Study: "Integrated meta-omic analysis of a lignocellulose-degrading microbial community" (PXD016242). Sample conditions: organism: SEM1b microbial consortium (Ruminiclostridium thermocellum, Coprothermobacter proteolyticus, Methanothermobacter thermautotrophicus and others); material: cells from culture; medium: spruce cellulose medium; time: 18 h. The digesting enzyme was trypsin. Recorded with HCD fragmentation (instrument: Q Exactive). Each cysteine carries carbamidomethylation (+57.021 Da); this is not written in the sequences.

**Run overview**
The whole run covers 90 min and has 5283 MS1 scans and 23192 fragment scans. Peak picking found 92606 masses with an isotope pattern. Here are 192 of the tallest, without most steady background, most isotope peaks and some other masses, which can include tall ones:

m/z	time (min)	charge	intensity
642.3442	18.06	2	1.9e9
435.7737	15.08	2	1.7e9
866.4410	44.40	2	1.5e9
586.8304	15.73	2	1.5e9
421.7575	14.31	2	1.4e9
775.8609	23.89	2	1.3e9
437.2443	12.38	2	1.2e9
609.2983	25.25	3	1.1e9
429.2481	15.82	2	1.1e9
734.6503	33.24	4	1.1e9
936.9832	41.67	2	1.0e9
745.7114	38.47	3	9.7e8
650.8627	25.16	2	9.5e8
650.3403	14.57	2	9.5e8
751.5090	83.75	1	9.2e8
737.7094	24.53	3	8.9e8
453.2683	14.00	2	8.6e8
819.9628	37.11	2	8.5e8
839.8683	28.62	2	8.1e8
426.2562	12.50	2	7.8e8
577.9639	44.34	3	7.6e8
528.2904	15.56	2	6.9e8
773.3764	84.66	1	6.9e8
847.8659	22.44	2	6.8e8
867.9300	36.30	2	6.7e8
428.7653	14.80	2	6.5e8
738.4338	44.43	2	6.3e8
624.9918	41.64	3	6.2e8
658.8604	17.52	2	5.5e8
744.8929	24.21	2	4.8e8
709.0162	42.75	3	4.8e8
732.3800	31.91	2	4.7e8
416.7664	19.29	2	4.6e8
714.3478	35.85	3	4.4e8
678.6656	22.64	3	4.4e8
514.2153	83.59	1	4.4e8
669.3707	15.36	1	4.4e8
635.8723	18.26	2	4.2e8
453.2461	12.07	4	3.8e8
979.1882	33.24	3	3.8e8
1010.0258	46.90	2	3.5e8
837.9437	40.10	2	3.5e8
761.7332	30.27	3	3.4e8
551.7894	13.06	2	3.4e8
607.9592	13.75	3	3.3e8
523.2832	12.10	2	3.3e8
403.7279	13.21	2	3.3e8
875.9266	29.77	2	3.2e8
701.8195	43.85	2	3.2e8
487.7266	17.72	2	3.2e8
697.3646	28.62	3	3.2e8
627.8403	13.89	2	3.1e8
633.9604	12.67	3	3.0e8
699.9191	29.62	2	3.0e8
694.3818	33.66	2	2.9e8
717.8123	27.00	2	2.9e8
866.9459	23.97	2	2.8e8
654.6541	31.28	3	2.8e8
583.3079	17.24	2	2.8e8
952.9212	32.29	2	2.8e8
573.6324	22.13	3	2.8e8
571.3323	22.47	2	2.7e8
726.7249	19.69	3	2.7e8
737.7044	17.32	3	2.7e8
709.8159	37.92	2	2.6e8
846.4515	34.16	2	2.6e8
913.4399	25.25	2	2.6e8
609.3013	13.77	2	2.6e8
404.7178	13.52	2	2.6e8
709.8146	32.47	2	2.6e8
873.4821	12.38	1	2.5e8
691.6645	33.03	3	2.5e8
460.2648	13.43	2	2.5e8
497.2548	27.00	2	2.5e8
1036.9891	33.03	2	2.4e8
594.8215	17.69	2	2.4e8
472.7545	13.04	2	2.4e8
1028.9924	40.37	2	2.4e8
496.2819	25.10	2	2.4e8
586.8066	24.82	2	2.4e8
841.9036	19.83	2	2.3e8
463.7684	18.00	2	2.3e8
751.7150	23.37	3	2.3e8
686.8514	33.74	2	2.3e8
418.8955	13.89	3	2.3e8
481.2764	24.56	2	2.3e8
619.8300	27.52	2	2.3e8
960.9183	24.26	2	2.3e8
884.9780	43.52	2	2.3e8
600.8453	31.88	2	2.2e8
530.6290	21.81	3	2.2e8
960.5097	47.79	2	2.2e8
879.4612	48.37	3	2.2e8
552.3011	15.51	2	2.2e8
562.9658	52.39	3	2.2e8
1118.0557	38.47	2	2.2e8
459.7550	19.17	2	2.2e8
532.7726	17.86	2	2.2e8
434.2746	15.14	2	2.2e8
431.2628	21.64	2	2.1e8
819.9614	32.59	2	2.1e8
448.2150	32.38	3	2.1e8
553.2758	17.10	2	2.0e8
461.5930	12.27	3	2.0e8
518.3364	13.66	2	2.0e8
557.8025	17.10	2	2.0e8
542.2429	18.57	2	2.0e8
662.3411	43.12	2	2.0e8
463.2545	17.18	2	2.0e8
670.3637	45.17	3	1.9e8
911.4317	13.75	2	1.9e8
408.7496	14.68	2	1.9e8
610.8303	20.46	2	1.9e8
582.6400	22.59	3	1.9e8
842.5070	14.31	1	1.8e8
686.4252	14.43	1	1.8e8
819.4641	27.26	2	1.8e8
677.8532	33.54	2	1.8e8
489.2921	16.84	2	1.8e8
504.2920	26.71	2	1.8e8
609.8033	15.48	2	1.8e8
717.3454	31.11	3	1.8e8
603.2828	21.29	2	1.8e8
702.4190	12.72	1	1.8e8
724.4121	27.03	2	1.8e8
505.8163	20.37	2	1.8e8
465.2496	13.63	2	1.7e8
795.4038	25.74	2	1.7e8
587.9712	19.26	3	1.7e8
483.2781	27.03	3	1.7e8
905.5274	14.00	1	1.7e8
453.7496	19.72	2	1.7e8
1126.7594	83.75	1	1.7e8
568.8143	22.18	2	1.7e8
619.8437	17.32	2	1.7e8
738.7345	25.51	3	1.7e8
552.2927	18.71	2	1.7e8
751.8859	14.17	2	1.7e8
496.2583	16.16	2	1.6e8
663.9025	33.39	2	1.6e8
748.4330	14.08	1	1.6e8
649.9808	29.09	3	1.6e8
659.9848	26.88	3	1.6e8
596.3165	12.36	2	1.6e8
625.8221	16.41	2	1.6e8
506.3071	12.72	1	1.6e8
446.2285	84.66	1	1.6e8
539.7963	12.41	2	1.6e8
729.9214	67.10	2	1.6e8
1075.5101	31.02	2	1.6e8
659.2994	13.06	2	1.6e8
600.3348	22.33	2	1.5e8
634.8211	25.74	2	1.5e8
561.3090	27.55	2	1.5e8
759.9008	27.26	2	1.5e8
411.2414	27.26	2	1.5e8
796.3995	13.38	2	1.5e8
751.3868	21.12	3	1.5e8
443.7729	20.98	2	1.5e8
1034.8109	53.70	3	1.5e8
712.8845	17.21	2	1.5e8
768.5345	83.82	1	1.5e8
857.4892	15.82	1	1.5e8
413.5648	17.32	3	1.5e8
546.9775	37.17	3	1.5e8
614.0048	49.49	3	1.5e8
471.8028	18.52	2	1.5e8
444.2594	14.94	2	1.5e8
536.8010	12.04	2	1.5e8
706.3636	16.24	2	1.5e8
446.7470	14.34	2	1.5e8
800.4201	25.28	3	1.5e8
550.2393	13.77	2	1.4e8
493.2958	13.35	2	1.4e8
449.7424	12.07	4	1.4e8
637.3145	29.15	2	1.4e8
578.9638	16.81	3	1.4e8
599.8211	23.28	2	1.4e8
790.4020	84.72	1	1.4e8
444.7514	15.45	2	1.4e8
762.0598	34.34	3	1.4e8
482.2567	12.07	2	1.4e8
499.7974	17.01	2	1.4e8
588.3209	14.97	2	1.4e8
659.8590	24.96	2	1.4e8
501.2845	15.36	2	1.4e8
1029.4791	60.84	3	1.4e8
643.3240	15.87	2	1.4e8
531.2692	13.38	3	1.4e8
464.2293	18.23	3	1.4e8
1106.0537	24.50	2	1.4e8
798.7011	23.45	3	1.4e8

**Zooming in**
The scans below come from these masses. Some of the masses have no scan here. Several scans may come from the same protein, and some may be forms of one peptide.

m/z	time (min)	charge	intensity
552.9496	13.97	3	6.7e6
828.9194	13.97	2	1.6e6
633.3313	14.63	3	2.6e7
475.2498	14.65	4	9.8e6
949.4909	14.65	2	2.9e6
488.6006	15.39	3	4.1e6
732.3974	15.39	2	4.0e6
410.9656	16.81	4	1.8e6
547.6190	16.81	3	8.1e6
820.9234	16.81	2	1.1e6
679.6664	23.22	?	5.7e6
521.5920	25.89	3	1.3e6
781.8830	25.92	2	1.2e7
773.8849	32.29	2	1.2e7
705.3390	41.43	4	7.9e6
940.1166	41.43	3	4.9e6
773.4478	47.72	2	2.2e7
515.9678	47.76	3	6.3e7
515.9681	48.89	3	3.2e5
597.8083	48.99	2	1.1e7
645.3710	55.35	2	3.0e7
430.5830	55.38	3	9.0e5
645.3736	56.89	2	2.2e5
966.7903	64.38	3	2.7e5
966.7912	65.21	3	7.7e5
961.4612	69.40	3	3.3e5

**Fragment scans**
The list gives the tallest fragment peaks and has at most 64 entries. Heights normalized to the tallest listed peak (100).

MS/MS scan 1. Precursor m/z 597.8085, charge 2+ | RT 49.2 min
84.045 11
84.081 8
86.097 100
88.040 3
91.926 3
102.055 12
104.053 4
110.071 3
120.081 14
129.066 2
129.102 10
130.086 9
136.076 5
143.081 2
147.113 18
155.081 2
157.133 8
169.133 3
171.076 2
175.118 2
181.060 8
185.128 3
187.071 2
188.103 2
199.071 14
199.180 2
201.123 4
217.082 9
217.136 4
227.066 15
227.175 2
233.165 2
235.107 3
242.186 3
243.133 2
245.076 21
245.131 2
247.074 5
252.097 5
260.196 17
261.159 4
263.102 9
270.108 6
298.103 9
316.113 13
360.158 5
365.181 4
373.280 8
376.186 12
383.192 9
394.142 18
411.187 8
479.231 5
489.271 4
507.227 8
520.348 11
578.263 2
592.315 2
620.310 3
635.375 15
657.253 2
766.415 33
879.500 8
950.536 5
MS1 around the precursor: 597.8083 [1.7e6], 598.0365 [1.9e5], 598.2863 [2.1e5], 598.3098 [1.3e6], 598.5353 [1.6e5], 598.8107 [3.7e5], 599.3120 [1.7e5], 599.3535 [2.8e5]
Ions assigned: {"y1 +K": 147.11, "y2 +L": 260.20, "y3 +L": 373.28, "y4 +F": 520.35, "y5 +D": 635.38, "y6 +M": 766.42, "y7 +L": 879.50, "y8 +A": 950.54, "b2 +ED": 245.08, "b3 +A": 316.11, "y1-H2O": 129.10, "y1-NH3": 130.09, "y2-H2O": 242.19, "b2-H2O": 227.07, "b3-H2O": 298.10, "b4-H2O": 411.19, "b6-H2O": 657.25, "a1": 102.06, "a2": 217.08, "int. AL-CO": 157.13, "int. AL": 185.13, "int. DA": 187.07, "int. LL-CO": 199.18, "int. LM-CO": 217.14, "int. LL": 227.18, "int. FL-CO": 233.17, "int. DF-CO": 235.11, "int. LM": 245.13, "int. MD": 247.07, "int. FL": 261.16, "int. DF": 263.10, "int. LMD": 360.16, "int. DFL": 376.19, "int. MDF": 394.14, "int. DFLL": 489.27, "int. LMDF": 507.23, "immonium E-H2O": 84.05, "immonium K-NH3": 84.08, "immonium L/I": 86.10, "immonium D": 88.04, "immonium M": 104.05, "immonium F": 120.08}
Match: EDALMDFLLK (99%)
From: DUF1911 domain-containing protein (Cthe_1196, A3DEP9, Acetivibrio thermocellus)

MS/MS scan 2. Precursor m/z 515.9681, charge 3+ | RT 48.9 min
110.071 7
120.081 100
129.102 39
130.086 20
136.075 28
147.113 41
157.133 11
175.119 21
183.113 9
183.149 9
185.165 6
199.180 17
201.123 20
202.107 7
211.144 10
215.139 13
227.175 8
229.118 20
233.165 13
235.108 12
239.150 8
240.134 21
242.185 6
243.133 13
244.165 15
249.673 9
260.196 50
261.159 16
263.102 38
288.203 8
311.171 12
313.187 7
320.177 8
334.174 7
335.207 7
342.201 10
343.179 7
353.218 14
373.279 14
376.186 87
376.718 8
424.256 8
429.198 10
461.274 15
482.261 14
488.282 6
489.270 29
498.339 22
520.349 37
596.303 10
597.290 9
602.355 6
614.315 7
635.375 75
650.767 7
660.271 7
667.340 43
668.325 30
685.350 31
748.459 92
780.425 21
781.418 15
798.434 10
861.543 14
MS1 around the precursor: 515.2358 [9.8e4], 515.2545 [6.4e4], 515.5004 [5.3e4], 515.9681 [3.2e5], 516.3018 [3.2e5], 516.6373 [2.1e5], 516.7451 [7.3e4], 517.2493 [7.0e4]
Ions assigned: {"y1 +K": 147.11, "y2 +L": 260.20, "y3 +L": 373.28, "y4 +F": 520.35, "y5 +D": 635.38, "y6 +I": 748.46, "y7 +L": 861.54, "b5": 614.32, "b6 +A": 685.35, "b6^2+": 343.18, "b7 +L": 798.43, "y1-H2O": 129.10, "y1-NH3": 130.09, "y2-H2O": 242.19, "b2-H2O": 239.15, "b2-NH3": 240.13, "b2-H2O^2+": 120.08, "b3-NH3": 353.22, "b4-NH3": 482.26, "b5-H2O": 596.30, "b5-NH3": 597.29, "b6-H2O": 667.34, "b6-NH3": 668.33, "b6-H2O^2+": 334.17, "b7-H2O": 780.43, "int. LI-CO": 199.18, "int. ID-CO": 201.12, "int. IE-CO": 215.14, "int. LI": 227.18, "int. ID": 229.12, "int. FL-CO": 233.17, "int. DF-CO": 235.11, "int. IE": 243.13, "int. FL": 261.16, "int. DF": 263.10, "int. LID": 342.20, "int. IDF": 376.19, "int. IEDA": 429.20, "int. LIDF": 489.27}
Match: QKIEDALIDFLLK (99%)
From: a variant or close relative of DUF1911 domain-containing protein (Cthe_1196, A3DEP9, Acetivibrio thermocellus)

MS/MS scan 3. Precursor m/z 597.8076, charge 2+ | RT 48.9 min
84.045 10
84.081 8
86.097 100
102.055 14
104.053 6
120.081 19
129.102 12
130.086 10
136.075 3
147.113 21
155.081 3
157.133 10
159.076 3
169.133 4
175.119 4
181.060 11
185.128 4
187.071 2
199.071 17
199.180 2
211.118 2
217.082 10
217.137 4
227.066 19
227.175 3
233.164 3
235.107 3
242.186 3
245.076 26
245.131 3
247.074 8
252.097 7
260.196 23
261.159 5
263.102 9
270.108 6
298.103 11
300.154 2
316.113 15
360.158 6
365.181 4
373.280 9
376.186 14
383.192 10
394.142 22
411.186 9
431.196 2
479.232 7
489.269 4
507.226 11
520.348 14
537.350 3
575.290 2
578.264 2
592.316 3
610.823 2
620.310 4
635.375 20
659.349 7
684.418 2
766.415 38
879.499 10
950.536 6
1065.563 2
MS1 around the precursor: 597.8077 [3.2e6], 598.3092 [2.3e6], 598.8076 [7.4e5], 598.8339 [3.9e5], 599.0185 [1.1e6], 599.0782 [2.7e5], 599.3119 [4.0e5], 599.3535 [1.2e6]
Same precursor as scan 1 and at about the same time. The peaks in common include that scan's y1, y2, y3, y4, y5, y6, y7 and y8.
Ions assigned: {"y1 +K": 147.11, "y2 +L": 260.20, "y3 +L": 373.28, "y4 +F": 520.35, "y5 +D": 635.38, "y6 +M": 766.42, "y7 +L": 879.50, "y8 +A": 950.54, "y9 +D": 1065.56, "b2 +ED": 245.08, "b3 +A": 316.11, "y1-H2O": 129.10, "y1-NH3": 130.09, "y2-H2O": 242.19, "b2-H2O": 227.07, "b3-H2O": 298.10, "b4-H2O": 411.19, "a1": 102.06, "a2": 217.08, "int. AL-CO": 157.13, "int. DA-CO": 159.08, "int. AL": 185.13, "int. DA": 187.07, "int. LL-CO": 199.18, "int. LM-CO": 217.14, "int. LL": 227.18, "int. FL-CO": 233.16, "int. DF-CO": 235.11, "int. LM": 245.13, "int. MD": 247.07, "int. FL": 261.16, "int. DF": 263.10, "int. DAL": 300.15, "int. LMD": 360.16, "int. DFL": 376.19, "int. MDF": 394.14, "int. DALM": 431.20, "int. DFLL": 489.27, "int. LMDF": 507.23, "immonium E-H2O": 84.05, "immonium K-NH3": 84.08, "immonium L/I": 86.10, "immonium M": 104.05, "immonium F": 120.08}
Match: EDALMDFLLK (99%)
From: DUF1911 domain-containing protein (Cthe_1196, A3DEP9, Acetivibrio thermocellus)

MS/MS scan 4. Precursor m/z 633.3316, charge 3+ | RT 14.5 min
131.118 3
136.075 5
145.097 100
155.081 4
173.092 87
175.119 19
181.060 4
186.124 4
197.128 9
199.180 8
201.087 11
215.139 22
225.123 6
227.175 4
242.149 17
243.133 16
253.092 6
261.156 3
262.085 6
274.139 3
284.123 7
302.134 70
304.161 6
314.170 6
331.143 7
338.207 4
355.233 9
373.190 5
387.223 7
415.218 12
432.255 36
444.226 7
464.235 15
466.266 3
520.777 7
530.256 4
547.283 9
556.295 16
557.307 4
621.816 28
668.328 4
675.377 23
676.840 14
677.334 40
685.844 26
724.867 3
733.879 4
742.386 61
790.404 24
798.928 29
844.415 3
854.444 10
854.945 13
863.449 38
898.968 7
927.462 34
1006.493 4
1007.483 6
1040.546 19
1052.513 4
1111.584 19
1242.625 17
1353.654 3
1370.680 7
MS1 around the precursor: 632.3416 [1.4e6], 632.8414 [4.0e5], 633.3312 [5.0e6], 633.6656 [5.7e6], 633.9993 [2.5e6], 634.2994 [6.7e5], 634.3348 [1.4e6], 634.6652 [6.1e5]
Ions assigned: {"y3 +REK": 432.26, "y4 +D": 547.28, "y5 +K": 675.38, "y6 +D": 790.40, "y7 +H": 927.46, "y7^2+": 464.24, "y8 +L": 1040.55, "y8^2+": 520.78, "y9 +A": 1111.58, "y9^2+": 556.30, "y10 +M": 1242.63, "y10^2+": 621.82, "y11 +Q": 1370.68, "y11^2+": 685.84, "y12^2+ +I": 742.39, "y13^2+ +I": 798.93, "y14^2+ +E": 863.45, "y15^2+ +A": 898.97, "b2 +TA": 173.09, "b3 +E": 302.13, "b4 +I": 415.22, "y4-NH3": 530.26, "y11-NH3": 1353.65, "y11-H2O^2+": 676.84, "y11-NH3^2+": 677.33, "y14-H2O^2+": 854.44, "b2-H2O": 155.08, "b3-H2O": 284.12, "b13-H2O^2+": 724.87, "a2": 145.10, "a3": 274.14, "a4": 387.22, "int. II-CO": 199.18, "int. AE": 201.09, "int. EI-CO": 215.14, "int. EI-H2O": 225.12, "int. II": 227.18, "int. IQ": 242.15, "int. EI": 243.13, "int. HD": 253.09, "int. AEI": 314.17, "int. QMA": 331.14, "int. IIQ": 355.23, "int. IQM": 373.19, "int. IQMA": 444.23, "y14-H2O^2+ isotope": 854.95}
Match: TAEIIQMALHDKDREK (99%)
From: DUF1911 domain-containing protein (Cthe_1196, A3DEP9, Acetivibrio thermocellus)

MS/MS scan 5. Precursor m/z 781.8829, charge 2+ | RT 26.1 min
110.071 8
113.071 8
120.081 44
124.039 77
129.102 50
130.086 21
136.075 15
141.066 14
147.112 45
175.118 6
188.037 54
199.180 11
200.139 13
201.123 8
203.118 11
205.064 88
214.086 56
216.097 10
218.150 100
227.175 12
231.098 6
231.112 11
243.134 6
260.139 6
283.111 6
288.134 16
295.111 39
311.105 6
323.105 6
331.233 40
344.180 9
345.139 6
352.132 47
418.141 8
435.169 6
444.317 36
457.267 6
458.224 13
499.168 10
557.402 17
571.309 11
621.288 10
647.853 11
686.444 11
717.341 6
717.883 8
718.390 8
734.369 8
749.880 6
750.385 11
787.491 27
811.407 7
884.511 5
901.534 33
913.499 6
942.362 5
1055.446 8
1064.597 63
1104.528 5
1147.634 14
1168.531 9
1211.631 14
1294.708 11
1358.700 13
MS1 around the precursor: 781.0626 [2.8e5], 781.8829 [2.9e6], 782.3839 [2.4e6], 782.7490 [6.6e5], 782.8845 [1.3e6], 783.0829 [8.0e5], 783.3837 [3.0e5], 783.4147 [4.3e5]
Ions assigned: {"y1 +K": 147.11, "y2 +A": 218.15, "y3 +I": 331.23, "y4 +L": 444.32, "y5 +I": 557.40, "y6 +E": 686.44, "y7 +T": 787.49, "y8 +N": 901.53, "y9 +Y": 1064.60, "y10 +M(ox)": 1211.63, "y11 +F": 1358.70, "b2 +GM(ox)": 205.06, "b3 +F": 352.13, "b4 +M(ox)": 499.17, "y1-H2O": 129.10, "y1-NH3": 130.09, "y2-H2O": 200.14, "y2-NH3": 201.12, "y8-NH3": 884.51, "y10-CH4SO": 1147.63, "y11-CH4SO": 1294.71, "b2-CH4SO": 141.07, "b3-CH4SO": 288.13, "b4-CH4SO": 435.17, "b8-CH4SO": 942.36, "b9-CH4SO": 1055.45, "b10-CH4SO": 1168.53, "prec-CH4SO^2+": 749.88, "int. IL-CO": 199.18, "int. NT": 216.10, "int. IL": 227.18, "int. TE": 231.10, "int. EI": 243.13, "int. M(ox)Y-CO": 283.11, "int. M(ox)F": 295.11, "int. M(ox)Y": 311.11, "int. TEI": 344.18, "int. NTE": 345.14, "int. TEIL": 457.27, "int. NTEI": 458.22, "immonium F": 120.08, "immonium Y": 136.08, "prec-CH4SO^2+ isotope": 750.39}
Match: GM(ox)FM(ox)YNTEILIAK (99%)
From: a variant or close relative of DUF1911 domain-containing protein (Cthe_1196, A3DEP9, Acetivibrio thermocellus)

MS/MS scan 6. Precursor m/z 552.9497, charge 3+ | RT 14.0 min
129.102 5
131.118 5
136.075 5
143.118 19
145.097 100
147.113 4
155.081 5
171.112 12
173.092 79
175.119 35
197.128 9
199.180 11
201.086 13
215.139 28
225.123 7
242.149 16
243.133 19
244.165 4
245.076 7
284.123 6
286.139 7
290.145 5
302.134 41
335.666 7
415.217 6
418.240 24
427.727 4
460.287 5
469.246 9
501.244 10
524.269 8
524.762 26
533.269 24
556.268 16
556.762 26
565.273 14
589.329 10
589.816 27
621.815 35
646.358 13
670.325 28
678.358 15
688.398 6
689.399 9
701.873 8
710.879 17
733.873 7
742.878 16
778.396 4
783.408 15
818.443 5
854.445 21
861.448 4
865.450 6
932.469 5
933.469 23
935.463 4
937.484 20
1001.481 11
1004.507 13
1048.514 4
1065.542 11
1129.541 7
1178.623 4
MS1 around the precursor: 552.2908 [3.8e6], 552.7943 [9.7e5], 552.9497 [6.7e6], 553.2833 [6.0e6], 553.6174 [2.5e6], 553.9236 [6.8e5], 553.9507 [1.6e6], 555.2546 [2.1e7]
Compared with scan 4, this peptide measures about 241.15 Da lighter. Shared peaks include scan 4's b2, b3 and b4. Moved by the same mass, divided by the ion's charge: that scan's y10 to 1001.48 (y8 here), y10^2+ to 501.24 (y8^2+ here), y11 to 1129.54 (y9 here), y11^2+ to 565.27 (y9^2+ here), y12^2+ to 621.82 (y10^2+ here).
Ions assigned: {"y1 +R": 175.12, "y2 +D": 290.15, "y3 +K": 418.24, "y4 +D": 533.27, "y5 +H": 670.33, "y5^2+": 335.67, "y6 +L": 783.41, "y7 +A": 854.45, "y7^2+": 427.73, "y8 +M(ox)": 1001.48, "y8^2+": 501.24, "y9 +Q": 1129.54, "y9^2+": 565.27, "y10^2+ +I": 621.82, "y11^2+ +I": 678.36, "y12^2+ +E": 742.88, "y13^2+ +A": 778.40, "b2 +TA": 173.09, "b3 +E": 302.13, "b4 +I": 415.22, "y8-CH4SO": 937.48, "y8-CH4SO^2+": 469.25, "y9-CH4SO": 1065.54, "y9-H2O^2+": 556.27, "y9-NH3^2+": 556.76, "y10-CH4SO": 1178.62, "y10-CH4SO^2+": 589.82, "y11-CH4SO^2+": 646.36, "y12-CH4SO^2+": 710.88, "y12-H2O^2+": 733.87, "b2-H2O": 155.08, "b3-H2O": 284.12, "a2": 145.10, "int. AE": 201.09, "int. EI-CO": 215.14, "int. EI-H2O": 225.12, "int. IQ": 242.15, "int. EI": 243.13}
Match: TAEIIQM(ox)ALHDKDR (99%)
From: DUF1911 domain-containing protein (Cthe_1196, A3DEP9, Acetivibrio thermocellus)
Likely interfering peptide: VADEVETLAR/2 at m/z 551.79, with b2 171.11, b3 286.14, y4 460.29, y5 589.33, y6 688.40, y8 932.47

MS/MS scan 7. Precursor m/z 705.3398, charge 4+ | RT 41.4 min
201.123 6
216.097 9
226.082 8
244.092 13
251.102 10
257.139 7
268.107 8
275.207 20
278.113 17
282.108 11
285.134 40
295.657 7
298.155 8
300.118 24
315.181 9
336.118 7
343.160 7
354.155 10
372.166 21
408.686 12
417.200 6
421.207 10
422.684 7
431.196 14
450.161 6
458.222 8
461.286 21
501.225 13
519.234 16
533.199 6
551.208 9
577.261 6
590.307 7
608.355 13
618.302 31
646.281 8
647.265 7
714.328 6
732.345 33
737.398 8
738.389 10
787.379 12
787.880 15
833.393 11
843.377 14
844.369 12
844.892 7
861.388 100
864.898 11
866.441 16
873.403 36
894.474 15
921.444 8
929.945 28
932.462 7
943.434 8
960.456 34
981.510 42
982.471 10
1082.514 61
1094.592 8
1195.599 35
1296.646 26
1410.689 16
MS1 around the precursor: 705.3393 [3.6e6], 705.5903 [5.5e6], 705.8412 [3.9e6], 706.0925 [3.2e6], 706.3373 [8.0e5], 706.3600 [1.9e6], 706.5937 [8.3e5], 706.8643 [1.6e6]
Ions assigned: {"y2 +KK": 275.21, "y3 +W": 461.29, "y4 +F": 608.36, "y5 +E": 737.40, "y6 +E": 866.44, "y8 +TD": 1082.51, "y9 +L": 1195.60, "y10 +T": 1296.65, "y11 +N": 1410.69, "y12^2+ +Y": 787.38, "y13^2+ +D": 844.89, "y14^2+ +G": 873.40, "y15^2+ +I": 929.95, "b2 +FH": 285.13, "b3 +S": 372.17, "b4 +F": 519.23, "b5 +V": 618.30, "b6 +N": 732.35, "b7 +E": 861.39, "b7^2+": 431.20, "b8 +V": 960.46, "y14-NH3^2+": 864.90, "b3-H2O": 354.16, "b4-H2O": 501.23, "b6-H2O": 714.33, "b7-H2O": 843.38, "b7-NH3": 844.37, "b7-NH3^2+": 422.68, "b8-NH3": 943.43, "a2": 257.14, "a5": 590.31, "a7": 833.39, "a8": 932.46, "int. NT": 216.10, "int. NE-H2O": 226.08, "int. NE": 244.09, "int. YN": 278.11, "int. WK": 315.18, "int. GDY": 336.12, "int. VNE": 343.16, "int. GDYN": 450.16, "y12^2+ isotope": 787.88}
Match: FHSFVNEVIGDYNTLTDEEFWKK (99%)
From: a variant or close relative of DUF1911 domain-containing protein (Cthe_1196, A3DEP9, Acetivibrio thermocellus)

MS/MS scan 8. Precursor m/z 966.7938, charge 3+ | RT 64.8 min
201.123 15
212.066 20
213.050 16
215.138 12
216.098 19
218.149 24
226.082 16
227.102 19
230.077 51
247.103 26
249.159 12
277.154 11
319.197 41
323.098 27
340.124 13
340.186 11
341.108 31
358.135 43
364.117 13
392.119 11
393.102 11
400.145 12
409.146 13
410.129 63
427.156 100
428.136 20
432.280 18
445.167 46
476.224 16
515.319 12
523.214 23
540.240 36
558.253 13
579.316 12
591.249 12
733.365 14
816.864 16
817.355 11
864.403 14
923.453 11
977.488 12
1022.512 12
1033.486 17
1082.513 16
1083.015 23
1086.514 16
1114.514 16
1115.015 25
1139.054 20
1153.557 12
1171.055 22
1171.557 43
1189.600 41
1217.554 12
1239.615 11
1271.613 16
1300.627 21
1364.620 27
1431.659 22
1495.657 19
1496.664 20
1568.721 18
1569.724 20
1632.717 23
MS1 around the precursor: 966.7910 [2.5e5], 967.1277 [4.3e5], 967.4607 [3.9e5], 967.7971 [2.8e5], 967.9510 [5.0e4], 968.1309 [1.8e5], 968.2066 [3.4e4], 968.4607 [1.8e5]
Ions assigned: {"y2 +AK": 218.15, "y3 +T": 319.20, "y4 +L": 432.28, "y5 +M(ox)": 579.32, "y8 +NTE": 923.45, "y9 +Y": 1086.51, "y10 +M": 1217.55, "y11 +F": 1364.62, "y12 +M": 1495.66, "y13 +H": 1632.72, "y13^2+": 816.86, "y18^2+": 1114.51, "y19^2+ +I": 1171.06, "b2 +DN": 230.08, "b3 +Q": 358.14, "b4 +S": 445.17, "b5 +I": 558.25, "b10": 1153.56, "y2-NH3": 201.12, "y5-CH4SO": 515.32, "y9-CH4SO": 1022.51, "y11-CH4SO": 1300.63, "y12-CH4SO": 1431.66, "y13-CH4SO": 1568.72, "y14-H2O^2+": 864.40, "y18-CH4SO^2+": 1082.51, "y19-CH4SO^2+": 1139.05, "b2-H2O": 212.07, "b2-NH3": 213.05, "b3-H2O": 340.12, "b3-NH3": 341.11, "b4-H2O": 427.16, "b4-NH3": 428.14, "b5-H2O": 540.24, "int. LT": 215.14, "int. QS": 216.10, "int. IY-CO": 249.16, "int. IY": 277.15, "y18-CH4SO^2+ isotope": 1083.02, "y18^2+ isotope": 1115.02, "y19^2+ isotope": 1171.56, "y12 isotope": 1496.66, "y13-CH4SO isotope": 1569.72}
Match: DNQSIIYATFLHMFMYNTEM(ox)LTAK (90%)
From: DUF1911 domain-containing protein (Cthe_1196, A3DEP9, Acetivibrio thermocellus)

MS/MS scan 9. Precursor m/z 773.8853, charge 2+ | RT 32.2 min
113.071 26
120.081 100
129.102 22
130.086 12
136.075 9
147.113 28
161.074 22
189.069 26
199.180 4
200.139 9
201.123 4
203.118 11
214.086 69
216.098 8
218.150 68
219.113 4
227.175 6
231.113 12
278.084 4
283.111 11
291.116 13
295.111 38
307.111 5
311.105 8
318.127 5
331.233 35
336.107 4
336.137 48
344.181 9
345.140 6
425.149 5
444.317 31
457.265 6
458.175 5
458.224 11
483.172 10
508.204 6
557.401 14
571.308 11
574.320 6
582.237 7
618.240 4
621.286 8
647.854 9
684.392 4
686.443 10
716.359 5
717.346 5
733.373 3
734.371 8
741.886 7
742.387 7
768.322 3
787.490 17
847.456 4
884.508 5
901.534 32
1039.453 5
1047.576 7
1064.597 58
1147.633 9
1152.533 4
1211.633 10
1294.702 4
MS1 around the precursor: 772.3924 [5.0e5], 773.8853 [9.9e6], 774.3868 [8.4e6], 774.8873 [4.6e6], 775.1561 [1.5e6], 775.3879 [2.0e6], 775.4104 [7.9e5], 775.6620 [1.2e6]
Against scan 5, the neutral mass is about 16.00 Da lighter. Shared peaks include that scan's y3, y4, y5, y6, y7, y8, y9 and y10. Shifted by that mass: scan 5's b2 to 189.07, b3 to 336.14, b4 to 483.17.
Ions assigned: {"y1 +K": 147.11, "y2 +A": 218.15, "y3 +I": 331.23, "y4 +L": 444.32, "y5 +I": 557.40, "y6 +E": 686.44, "y7 +T": 787.49, "y8 +N": 901.53, "y9 +Y": 1064.60, "y10 +M(ox)": 1211.63, "b2 +GM": 189.07, "b3 +F": 336.14, "b4 +M(ox)": 483.17, "y1-H2O": 129.10, "y1-NH3": 130.09, "y2-H2O": 200.14, "y2-NH3": 201.12, "y8-NH3": 884.51, "y9-NH3": 1047.58, "y10-CH4SO": 1147.63, "y11-CH4SO": 1294.70, "b3-H2O": 318.13, "b5-CH4SO": 582.24, "b9-CH4SO": 1039.45, "b10-CH4SO": 1152.53, "a2": 161.07, "prec-CH4SO^2+": 741.89, "int. IL-CO": 199.18, "int. NT": 216.10, "int. IL": 227.18, "int. M(ox)Y-CO": 283.11, "int. FM(ox)": 295.11, "int. M(ox)Y": 311.11, "int. TEI": 344.18, "int. NTE": 345.14, "int. M(ox)YN": 425.15, "int. TEIL": 457.27, "int. FM(ox)Y": 458.18, "int. NTEI": 458.22, "int. YNTE": 508.20, "immonium F": 120.08, "immonium Y": 136.08, "prec-CH4SO^2+ isotope": 742.39}
Match: GMFM(ox)YNTEILIAK (99%)
From: a variant or close relative of DUF1911 domain-containing protein (Cthe_1196, A3DEP9, Acetivibrio thermocellus)

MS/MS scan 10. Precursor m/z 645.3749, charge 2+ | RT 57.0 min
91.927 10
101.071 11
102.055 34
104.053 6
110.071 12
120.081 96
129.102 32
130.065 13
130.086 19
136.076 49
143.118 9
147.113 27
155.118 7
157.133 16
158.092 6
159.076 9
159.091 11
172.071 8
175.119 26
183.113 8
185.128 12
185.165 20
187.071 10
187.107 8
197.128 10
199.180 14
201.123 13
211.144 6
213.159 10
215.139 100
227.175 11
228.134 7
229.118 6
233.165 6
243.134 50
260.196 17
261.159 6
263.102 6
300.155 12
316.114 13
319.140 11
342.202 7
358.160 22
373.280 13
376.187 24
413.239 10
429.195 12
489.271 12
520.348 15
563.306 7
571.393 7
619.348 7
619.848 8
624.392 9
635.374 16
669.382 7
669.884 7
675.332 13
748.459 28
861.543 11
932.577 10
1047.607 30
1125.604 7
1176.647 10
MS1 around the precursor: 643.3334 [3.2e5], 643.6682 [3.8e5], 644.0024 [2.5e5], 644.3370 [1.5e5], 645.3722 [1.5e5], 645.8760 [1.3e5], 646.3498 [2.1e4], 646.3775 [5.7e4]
Compared with scan 2, this peptide measures about 256.15 Da lighter. Recurring here: scan 2's y1, y2, y3, y4, y5, y6 and y7. Moved by the same mass: that scan's b5 to 358.16 (b3 here), b6 to 429.20 (b4 here).
Ions assigned: {"y1 +K": 147.11, "y2 +L": 260.20, "y3 +L": 373.28, "y4 +F": 520.35, "y5 +D": 635.37, "y6 +I": 748.46, "y7 +L": 861.54, "y8 +A": 932.58, "y9 +D": 1047.61, "y10 +E": 1176.65, "b2 +IE": 243.13, "b3 +D": 358.16, "b4 +A": 429.20, "y1-H2O": 129.10, "y1-NH3": 130.09, "a2": 215.14, "int. AL-CO": 157.13, "int. DA-CO": 159.08, "int. AL": 185.13, "int. DA": 187.07, "int. LI-CO": 199.18, "int. ID-CO": 201.12, "int. LI": 227.18, "int. ID": 229.12, "int. FL-CO": 233.17, "int. FL": 261.16, "int. DF": 263.10, "int. DAL": 300.16, "int. EDA": 316.11, "int. LID": 342.20, "int. IDF": 376.19, "int. DALI": 413.24, "int. LIDF": 489.27, "immonium E": 102.06, "immonium F": 120.08}
Match: IEDALIDFLLK (90%)
From: a variant or close relative of DUF1911 domain-containing protein (Cthe_1196, A3DEP9, Acetivibrio thermocellus)

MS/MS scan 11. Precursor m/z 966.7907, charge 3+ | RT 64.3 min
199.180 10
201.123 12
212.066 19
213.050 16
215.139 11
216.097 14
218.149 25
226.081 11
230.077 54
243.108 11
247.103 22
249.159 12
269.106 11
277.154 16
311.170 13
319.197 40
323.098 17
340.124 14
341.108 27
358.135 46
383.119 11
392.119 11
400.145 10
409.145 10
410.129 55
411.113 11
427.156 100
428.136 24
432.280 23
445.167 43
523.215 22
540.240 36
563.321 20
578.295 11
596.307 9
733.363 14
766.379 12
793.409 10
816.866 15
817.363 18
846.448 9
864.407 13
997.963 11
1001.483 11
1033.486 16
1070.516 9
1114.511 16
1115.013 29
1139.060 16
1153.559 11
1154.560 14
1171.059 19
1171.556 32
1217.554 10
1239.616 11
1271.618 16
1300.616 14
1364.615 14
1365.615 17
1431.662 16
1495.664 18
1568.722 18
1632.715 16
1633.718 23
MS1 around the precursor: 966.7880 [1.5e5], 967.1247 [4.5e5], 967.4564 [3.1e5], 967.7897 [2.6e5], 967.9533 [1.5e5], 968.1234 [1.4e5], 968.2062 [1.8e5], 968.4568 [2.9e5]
Same precursor as scan 8 and at about the same time. A modification may sit on another residue here, which would move the fragments between the two sites. Recurring here: scan 8's y4, y10, y11, y12, y13, y13^2+, y18^2+ and y19^2+.
Ions assigned: {"y2 +AK": 218.15, "y3 +T": 319.20, "y4 +L": 432.28, "y5 +M": 563.32, "y7 +TE": 793.41, "y9 +YN": 1070.52, "y10 +M(ox)": 1217.55, "y11 +F": 1364.62, "y12 +M": 1495.66, "y13 +H": 1632.72, "y13^2+": 816.87, "y18^2+": 1114.51, "y19^2+ +I": 1171.06, "b2 +DN": 230.08, "b3 +Q": 358.14, "b4 +S": 445.17, "b10": 1153.56, "y2-NH3": 201.12, "y11-CH4SO": 1300.62, "y12-CH4SO": 1431.66, "y13-CH4SO": 1568.72, "y14-H2O^2+": 864.41, "y19-CH4SO^2+": 1139.06, "b2-H2O": 212.07, "b2-NH3": 213.05, "b3-H2O": 340.12, "b3-NH3": 341.11, "b4-H2O": 427.16, "b4-NH3": 428.14, "b5-H2O": 540.24, "b7-NH3": 817.36, "int. LT": 215.14, "int. QS": 216.10, "int. NQ": 243.11, "int. IY-CO": 249.16, "int. HM": 269.11, "int. IY": 277.15, "y18^2+ isotope": 1115.01, "b10 isotope": 1154.56, "y19^2+ isotope": 1171.56, "y11 isotope": 1365.62, "y13 isotope": 1633.72}
Match: DNQSIIYATFLHMFM(ox)YNTEMLTAK (99%)
From: DUF1911 domain-containing protein (Cthe_1196, A3DEP9, Acetivibrio thermocellus)

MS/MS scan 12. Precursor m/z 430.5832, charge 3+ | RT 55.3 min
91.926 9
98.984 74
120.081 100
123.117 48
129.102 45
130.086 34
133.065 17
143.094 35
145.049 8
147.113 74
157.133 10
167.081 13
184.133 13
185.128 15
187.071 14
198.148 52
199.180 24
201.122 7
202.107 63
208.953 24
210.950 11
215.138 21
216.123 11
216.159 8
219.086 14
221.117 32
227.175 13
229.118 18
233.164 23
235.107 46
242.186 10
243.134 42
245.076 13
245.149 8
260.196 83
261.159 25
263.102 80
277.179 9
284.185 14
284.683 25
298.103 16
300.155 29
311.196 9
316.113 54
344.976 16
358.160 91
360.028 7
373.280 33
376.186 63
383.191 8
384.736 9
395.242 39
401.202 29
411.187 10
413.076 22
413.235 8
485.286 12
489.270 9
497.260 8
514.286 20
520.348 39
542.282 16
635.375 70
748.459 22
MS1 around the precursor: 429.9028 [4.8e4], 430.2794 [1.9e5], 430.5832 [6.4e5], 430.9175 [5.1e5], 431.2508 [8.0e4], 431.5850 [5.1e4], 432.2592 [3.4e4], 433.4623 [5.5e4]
Same neutral mass as scan 10, at another charge, but 2 min earlier. The peaks in common include scan 10's b2, b3, y1, y2, y3, y4, y5 and y6.
Ions assigned: {"y1 +K": 147.11, "y2 +L": 260.20, "y3 +L": 373.28, "y4 +F": 520.35, "y5 +D": 635.38, "y6 +I": 748.46, "b2 +IE": 243.13, "b3 +D": 358.16, "b5 +AL": 542.28, "y1-H2O": 129.10, "y1-NH3": 130.09, "y2-H2O": 242.19, "b4-H2O": 411.19, "a2": 215.14, "a5": 514.29, "int. EDA-H2O": 298.10, "int. DAL": 300.16, "int. EDA": 316.11, "int. IDF": 376.19, "int. DALI": 413.24, "int. LIDF": 489.27, "immonium F": 120.08}
Match: IEDALIDFLLK (99%)
From: a variant or close relative of DUF1911 domain-containing protein (Cthe_1196, A3DEP9, Acetivibrio thermocellus)

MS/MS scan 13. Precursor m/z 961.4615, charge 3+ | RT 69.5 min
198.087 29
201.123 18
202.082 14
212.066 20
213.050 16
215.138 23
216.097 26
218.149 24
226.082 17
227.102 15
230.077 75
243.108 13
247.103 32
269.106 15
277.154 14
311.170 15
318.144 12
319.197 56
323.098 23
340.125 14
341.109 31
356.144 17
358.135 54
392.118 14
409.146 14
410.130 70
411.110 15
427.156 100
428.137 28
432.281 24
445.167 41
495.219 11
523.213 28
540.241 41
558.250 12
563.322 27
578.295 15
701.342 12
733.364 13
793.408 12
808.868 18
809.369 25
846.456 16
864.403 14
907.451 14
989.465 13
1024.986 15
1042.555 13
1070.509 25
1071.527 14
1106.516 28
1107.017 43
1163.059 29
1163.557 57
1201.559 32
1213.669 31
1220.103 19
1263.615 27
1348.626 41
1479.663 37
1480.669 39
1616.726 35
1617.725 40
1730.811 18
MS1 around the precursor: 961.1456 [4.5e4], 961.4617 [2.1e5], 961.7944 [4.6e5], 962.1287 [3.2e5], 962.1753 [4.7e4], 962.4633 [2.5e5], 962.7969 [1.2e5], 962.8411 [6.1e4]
Compared with scan 11, the neutral mass is about 15.99 Da lighter. The peaks in common include that scan's b3, b4, y2, y3, y4, y5, y7 and y9. Moved by the same mass, divided by the ion's charge: that scan's y10 to 1201.56, y11 to 1348.63, y12 to 1479.66, y13 to 1616.73, y13^2+ to 808.87.
Ions assigned: {"y2 +AK": 218.15, "y3 +T": 319.20, "y4 +L": 432.28, "y5 +M": 563.32, "y7 +TE": 793.41, "y8 +N": 907.45, "y9 +Y": 1070.51, "y10 +M": 1201.56, "y11 +F": 1348.63, "y12 +M": 1479.66, "y13 +H": 1616.73, "y13^2+": 808.87, "y16^2+ +TFL": 989.47, "y17^2+ +A": 1024.99, "y18^2+ +Y": 1106.52, "y19^2+ +I": 1163.06, "b2 +DN": 230.08, "b3 +Q": 358.14, "b4 +S": 445.17, "b5 +I": 558.25, "y2-NH3": 201.12, "b2-H2O": 212.07, "b2-NH3": 213.05, "b3-H2O": 340.13, "b3-NH3": 341.11, "b4-H2O": 427.16, "b4-NH3": 428.14, "b5-H2O": 540.24, "a2": 202.08, "int. QS-H2O": 198.09, "int. LT": 215.14, "int. QS": 216.10, "int. NQ": 243.11, "int. HM": 269.11, "int. IY": 277.15, "y13^2+ isotope": 809.37, "y18^2+ isotope": 1107.02, "y19^2+ isotope": 1163.56, "y12 isotope": 1480.67, "y13 isotope": 1617.73}
Match: DNQSIIYATFLHMFMYNTEMLTAK (99%)
From: DUF1911 domain-containing protein (Cthe_1196, A3DEP9, Acetivibrio thermocellus)

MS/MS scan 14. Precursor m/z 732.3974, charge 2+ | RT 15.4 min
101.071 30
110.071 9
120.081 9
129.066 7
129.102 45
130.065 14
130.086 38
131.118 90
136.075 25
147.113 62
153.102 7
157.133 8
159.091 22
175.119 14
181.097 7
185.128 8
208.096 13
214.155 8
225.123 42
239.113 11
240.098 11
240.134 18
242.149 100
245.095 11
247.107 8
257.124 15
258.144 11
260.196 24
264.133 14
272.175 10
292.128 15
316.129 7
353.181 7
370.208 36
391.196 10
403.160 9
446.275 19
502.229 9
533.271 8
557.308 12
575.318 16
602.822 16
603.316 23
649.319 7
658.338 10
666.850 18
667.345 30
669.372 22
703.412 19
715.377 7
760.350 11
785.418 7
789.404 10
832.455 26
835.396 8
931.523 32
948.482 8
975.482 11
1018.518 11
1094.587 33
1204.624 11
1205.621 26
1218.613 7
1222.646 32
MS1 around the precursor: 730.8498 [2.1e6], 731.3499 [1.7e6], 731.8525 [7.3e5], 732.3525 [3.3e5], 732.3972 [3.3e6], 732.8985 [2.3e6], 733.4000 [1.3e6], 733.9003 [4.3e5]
Ions assigned: {"y1 +K": 147.11, "y2 +I": 260.20, "y3 +W": 446.28, "y4 +E": 575.32, "y5 +K": 703.41, "y6 +E": 832.46, "y7 +V": 931.52, "y8 +Y": 1094.59, "y9 +Q": 1222.65, "b2 +LQ": 242.15, "b3 +Q": 370.21, "b4 +Y": 533.27, "b8": 1018.52, "y1-H2O": 129.10, "y1-NH3": 130.09, "y4-H2O": 557.31, "y9-H2O": 1204.62, "y9-NH3": 1205.62, "y9-H2O^2+": 602.82, "y9-NH3^2+": 603.32, "y10-H2O^2+": 666.85, "y10-NH3^2+": 667.35, "b2-NH3": 225.12, "b3-NH3": 353.18, "a2": 214.16, "int. EK-H2O": 240.13, "int. QQ": 257.12, "int. EK": 258.14, "int. QY-CO": 264.13, "int. QY": 292.13, "int. EW": 316.13, "int. QYV": 391.20, "immonium Q": 101.07, "immonium Y": 136.08, "immonium W": 159.09}
Match: LQQYVEKEWIK (99%)
From: a variant or close relative of DUF1911 domain-containing protein (Cthe_1196, A3DEP9, Acetivibrio thermocellus)

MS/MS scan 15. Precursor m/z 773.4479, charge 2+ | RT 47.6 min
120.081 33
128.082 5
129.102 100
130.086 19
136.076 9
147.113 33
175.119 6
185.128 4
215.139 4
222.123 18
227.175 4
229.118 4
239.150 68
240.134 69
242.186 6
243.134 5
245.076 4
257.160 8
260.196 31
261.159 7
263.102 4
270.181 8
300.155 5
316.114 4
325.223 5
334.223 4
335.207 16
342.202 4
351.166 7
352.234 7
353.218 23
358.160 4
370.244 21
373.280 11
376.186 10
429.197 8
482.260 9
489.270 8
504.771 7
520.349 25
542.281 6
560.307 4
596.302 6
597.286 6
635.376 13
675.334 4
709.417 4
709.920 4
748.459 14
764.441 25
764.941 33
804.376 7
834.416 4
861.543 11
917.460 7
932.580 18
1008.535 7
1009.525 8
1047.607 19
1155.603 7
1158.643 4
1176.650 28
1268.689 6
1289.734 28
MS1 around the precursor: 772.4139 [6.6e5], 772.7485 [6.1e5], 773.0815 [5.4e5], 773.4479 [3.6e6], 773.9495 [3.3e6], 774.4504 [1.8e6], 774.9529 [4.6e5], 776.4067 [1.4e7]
The same neutral mass as scan 2, in a different charge state. The peaks in common include that scan's y1, y2, y3, y4, y5, y6 and y7.
Ions assigned: {"y1 +K": 147.11, "y2 +L": 260.20, "y3 +L": 373.28, "y4 +F": 520.35, "y5 +D": 635.38, "y6 +I": 748.46, "y7 +L": 861.54, "y8 +A": 932.58, "y9 +D": 1047.61, "y10 +E": 1176.65, "y11 +I": 1289.73, "y12^2+ +K": 709.42, "b2 +QK": 257.16, "b3 +I": 370.24, "y1-H2O": 129.10, "y1-NH3": 130.09, "y2-H2O": 242.19, "y10-H2O": 1158.64, "b2-H2O": 239.15, "b2-NH3": 240.13, "b3-H2O": 352.23, "b3-NH3": 353.22, "b4-NH3": 482.26, "b5-H2O": 596.30, "b5-NH3": 597.29, "b9-H2O": 1008.54, "b9-NH3": 1009.53, "b9-H2O^2+": 504.77, "b10-H2O": 1155.60, "b11-H2O": 1268.69, "prec-H2O^2+": 764.44, "prec-NH3^2+": 764.94, "int. AL": 185.13, "int. IE-CO": 215.14, "int. LI": 227.18, "int. ID": 229.12, "int. IE": 243.13, "int. ED": 245.08, "int. FL": 261.16, "int. DF": 263.10, "int. DAL": 300.16, "int. EDA": 316.11, "int. LID": 342.20, "int. IED": 358.16, "int. IDF": 376.19, "int. IEDA": 429.20, "int. LIDF": 489.27, "immonium F": 120.08, "y12^2+ isotope": 709.92}
Match: QKIEDALIDFLLK (99%)
From: a variant or close relative of DUF1911 domain-containing protein (Cthe_1196, A3DEP9, Acetivibrio thermocellus)

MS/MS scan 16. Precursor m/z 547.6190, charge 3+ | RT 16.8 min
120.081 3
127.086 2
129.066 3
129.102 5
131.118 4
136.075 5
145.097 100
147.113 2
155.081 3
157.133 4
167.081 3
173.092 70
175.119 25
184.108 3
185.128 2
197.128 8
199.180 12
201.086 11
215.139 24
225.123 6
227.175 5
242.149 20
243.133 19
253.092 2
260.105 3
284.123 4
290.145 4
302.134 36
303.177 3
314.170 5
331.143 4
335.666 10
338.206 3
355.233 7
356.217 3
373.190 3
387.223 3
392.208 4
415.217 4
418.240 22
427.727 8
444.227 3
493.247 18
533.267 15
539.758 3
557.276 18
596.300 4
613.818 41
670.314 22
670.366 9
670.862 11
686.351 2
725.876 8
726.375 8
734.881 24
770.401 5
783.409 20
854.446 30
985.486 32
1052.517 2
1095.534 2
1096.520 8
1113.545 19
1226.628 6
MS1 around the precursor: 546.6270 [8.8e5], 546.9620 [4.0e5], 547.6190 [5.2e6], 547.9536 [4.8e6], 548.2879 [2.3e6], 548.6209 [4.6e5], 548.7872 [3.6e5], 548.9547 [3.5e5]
Relative to scan 6, the neutral mass is about 15.99 Da lighter. Recurring here: that scan's y1, y2, y3, y4, y5^2+, y6, y7 and y7^2+. Shifted by that mass, divided by the ion's charge: scan 6's y8 to 985.49, y8^2+ to 493.25, y9 to 1113.55, y9^2+ to 557.28, y10^2+ to 613.82.
Ions assigned: {"y1 +R": 175.12, "y2 +D": 290.15, "y3 +K": 418.24, "y4 +D": 533.27, "y5^2+ +H": 335.67, "y6 +L": 783.41, "y6^2+": 392.21, "y7 +A": 854.45, "y7^2+": 427.73, "y8 +M": 985.49, "y8^2+": 493.25, "y9 +Q": 1113.55, "y9^2+": 557.28, "y10 +I": 1226.63, "y10^2+": 613.82, "y11^2+ +I": 670.37, "y12^2+ +E": 734.88, "y13^2+ +A": 770.40, "b2 +TA": 173.09, "b3 +E": 302.13, "b4 +I": 415.22, "y9-H2O": 1095.53, "y9-NH3": 1096.52, "y12-H2O^2+": 725.88, "b2-H2O": 155.08, "b3-H2O": 284.12, "a2": 145.10, "a4": 387.22, "int. AL-CO": 157.13, "int. AL": 185.13, "int. II-CO": 199.18, "int. AE": 201.09, "int. EI-CO": 215.14, "int. EI-H2O": 225.12, "int. II": 227.18, "int. IQ": 242.15, "int. EI": 243.13, "int. HD": 253.09, "int. QM": 260.11, "int. AEI": 314.17, "int. QMA": 331.14, "int. EII-H2O": 338.21, "int. IIQ": 355.23, "int. EII": 356.22, "int. IQM": 373.19, "int. IQMA": 444.23, "y11^2+ isotope": 670.86, "y12-H2O^2+ isotope": 726.38}
Match: TAEIIQMALHDKDR (99%)
From: DUF1911 domain-containing protein (Cthe_1196, A3DEP9, Acetivibrio thermocellus)

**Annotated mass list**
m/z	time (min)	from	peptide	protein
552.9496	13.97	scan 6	TAEIIQM(ox)ALHDKDR	DUF1911 domain-containing protein (A3DEP9)
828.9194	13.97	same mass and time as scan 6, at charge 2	TAEIIQM(ox)ALHDKDR	DUF1911 domain-containing protein (A3DEP9)
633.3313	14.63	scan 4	TAEIIQMALHDKDREK	DUF1911 domain-containing protein (A3DEP9)
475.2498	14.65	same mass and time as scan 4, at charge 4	TAEIIQMALHDKDREK	DUF1911 domain-containing protein (A3DEP9)
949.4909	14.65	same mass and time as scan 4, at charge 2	TAEIIQMALHDKDREK	DUF1911 domain-containing protein (A3DEP9)
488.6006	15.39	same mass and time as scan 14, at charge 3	LQQYVEKEWIK	a variant or close relative of DUF1911 domain-containing protein (A3DEP9)
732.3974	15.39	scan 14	LQQYVEKEWIK	a variant or close relative of DUF1911 domain-containing protein (A3DEP9)
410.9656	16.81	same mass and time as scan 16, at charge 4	TAEIIQMALHDKDR	DUF1911 domain-containing protein (A3DEP9)
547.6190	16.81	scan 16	TAEIIQMALHDKDR	DUF1911 domain-containing protein (A3DEP9)
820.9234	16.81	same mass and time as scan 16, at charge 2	TAEIIQMALHDKDR	DUF1911 domain-containing protein (A3DEP9)
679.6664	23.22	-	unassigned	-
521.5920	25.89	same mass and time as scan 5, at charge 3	GM(ox)FM(ox)YNTEILIAK	a variant or close relative of DUF1911 domain-containing protein (A3DEP9)
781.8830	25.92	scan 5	GM(ox)FM(ox)YNTEILIAK	a variant or close relative of DUF1911 domain-containing protein (A3DEP9)
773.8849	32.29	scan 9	GMFM(ox)YNTEILIAK	a variant or close relative of DUF1911 domain-containing protein (A3DEP9)
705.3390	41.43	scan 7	FHSFVNEVIGDYNTLTDEEFWKK	a variant or close relative of DUF1911 domain-containing protein (A3DEP9)
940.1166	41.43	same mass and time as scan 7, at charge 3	FHSFVNEVIGDYNTLTDEEFWKK	a variant or close relative of DUF1911 domain-containing protein (A3DEP9)
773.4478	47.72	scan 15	QKIEDALIDFLLK	a variant or close relative of DUF1911 domain-containing protein (A3DEP9)
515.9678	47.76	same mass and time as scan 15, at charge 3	QKIEDALIDFLLK	a variant or close relative of DUF1911 domain-containing protein (A3DEP9)
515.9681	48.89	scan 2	QKIEDALIDFLLK	a variant or close relative of DUF1911 domain-containing protein (A3DEP9)
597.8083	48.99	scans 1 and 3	EDALMDFLLK	DUF1911 domain-containing protein (A3DEP9)
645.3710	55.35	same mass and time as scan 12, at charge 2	IEDALIDFLLK	a variant or close relative of DUF1911 domain-containing protein (A3DEP9)
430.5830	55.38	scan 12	IEDALIDFLLK	a variant or close relative of DUF1911 domain-containing protein (A3DEP9)
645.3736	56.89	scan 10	IEDALIDFLLK	a variant or close relative of DUF1911 domain-containing protein (A3DEP9)
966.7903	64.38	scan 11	DNQSIIYATFLHMFM(ox)YNTEMLTAK	DUF1911 domain-containing protein (A3DEP9)
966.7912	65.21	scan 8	DNQSIIYATFLHMFMYNTEM(ox)LTAK	DUF1911 domain-containing protein (A3DEP9)
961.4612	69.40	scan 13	DNQSIIYATFLHMFMYNTEMLTAK	DUF1911 domain-containing protein (A3DEP9)

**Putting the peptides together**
- Scans 1, 2, 3, 4, 5, 6, 7, 8, 9, 10, 11, 12, 13, 14, 15 and 16: 9 peptides of DUF1911 domain-containing protein (Cthe_1196, A3DEP9, Acetivibrio thermocellus) or of its close relatives.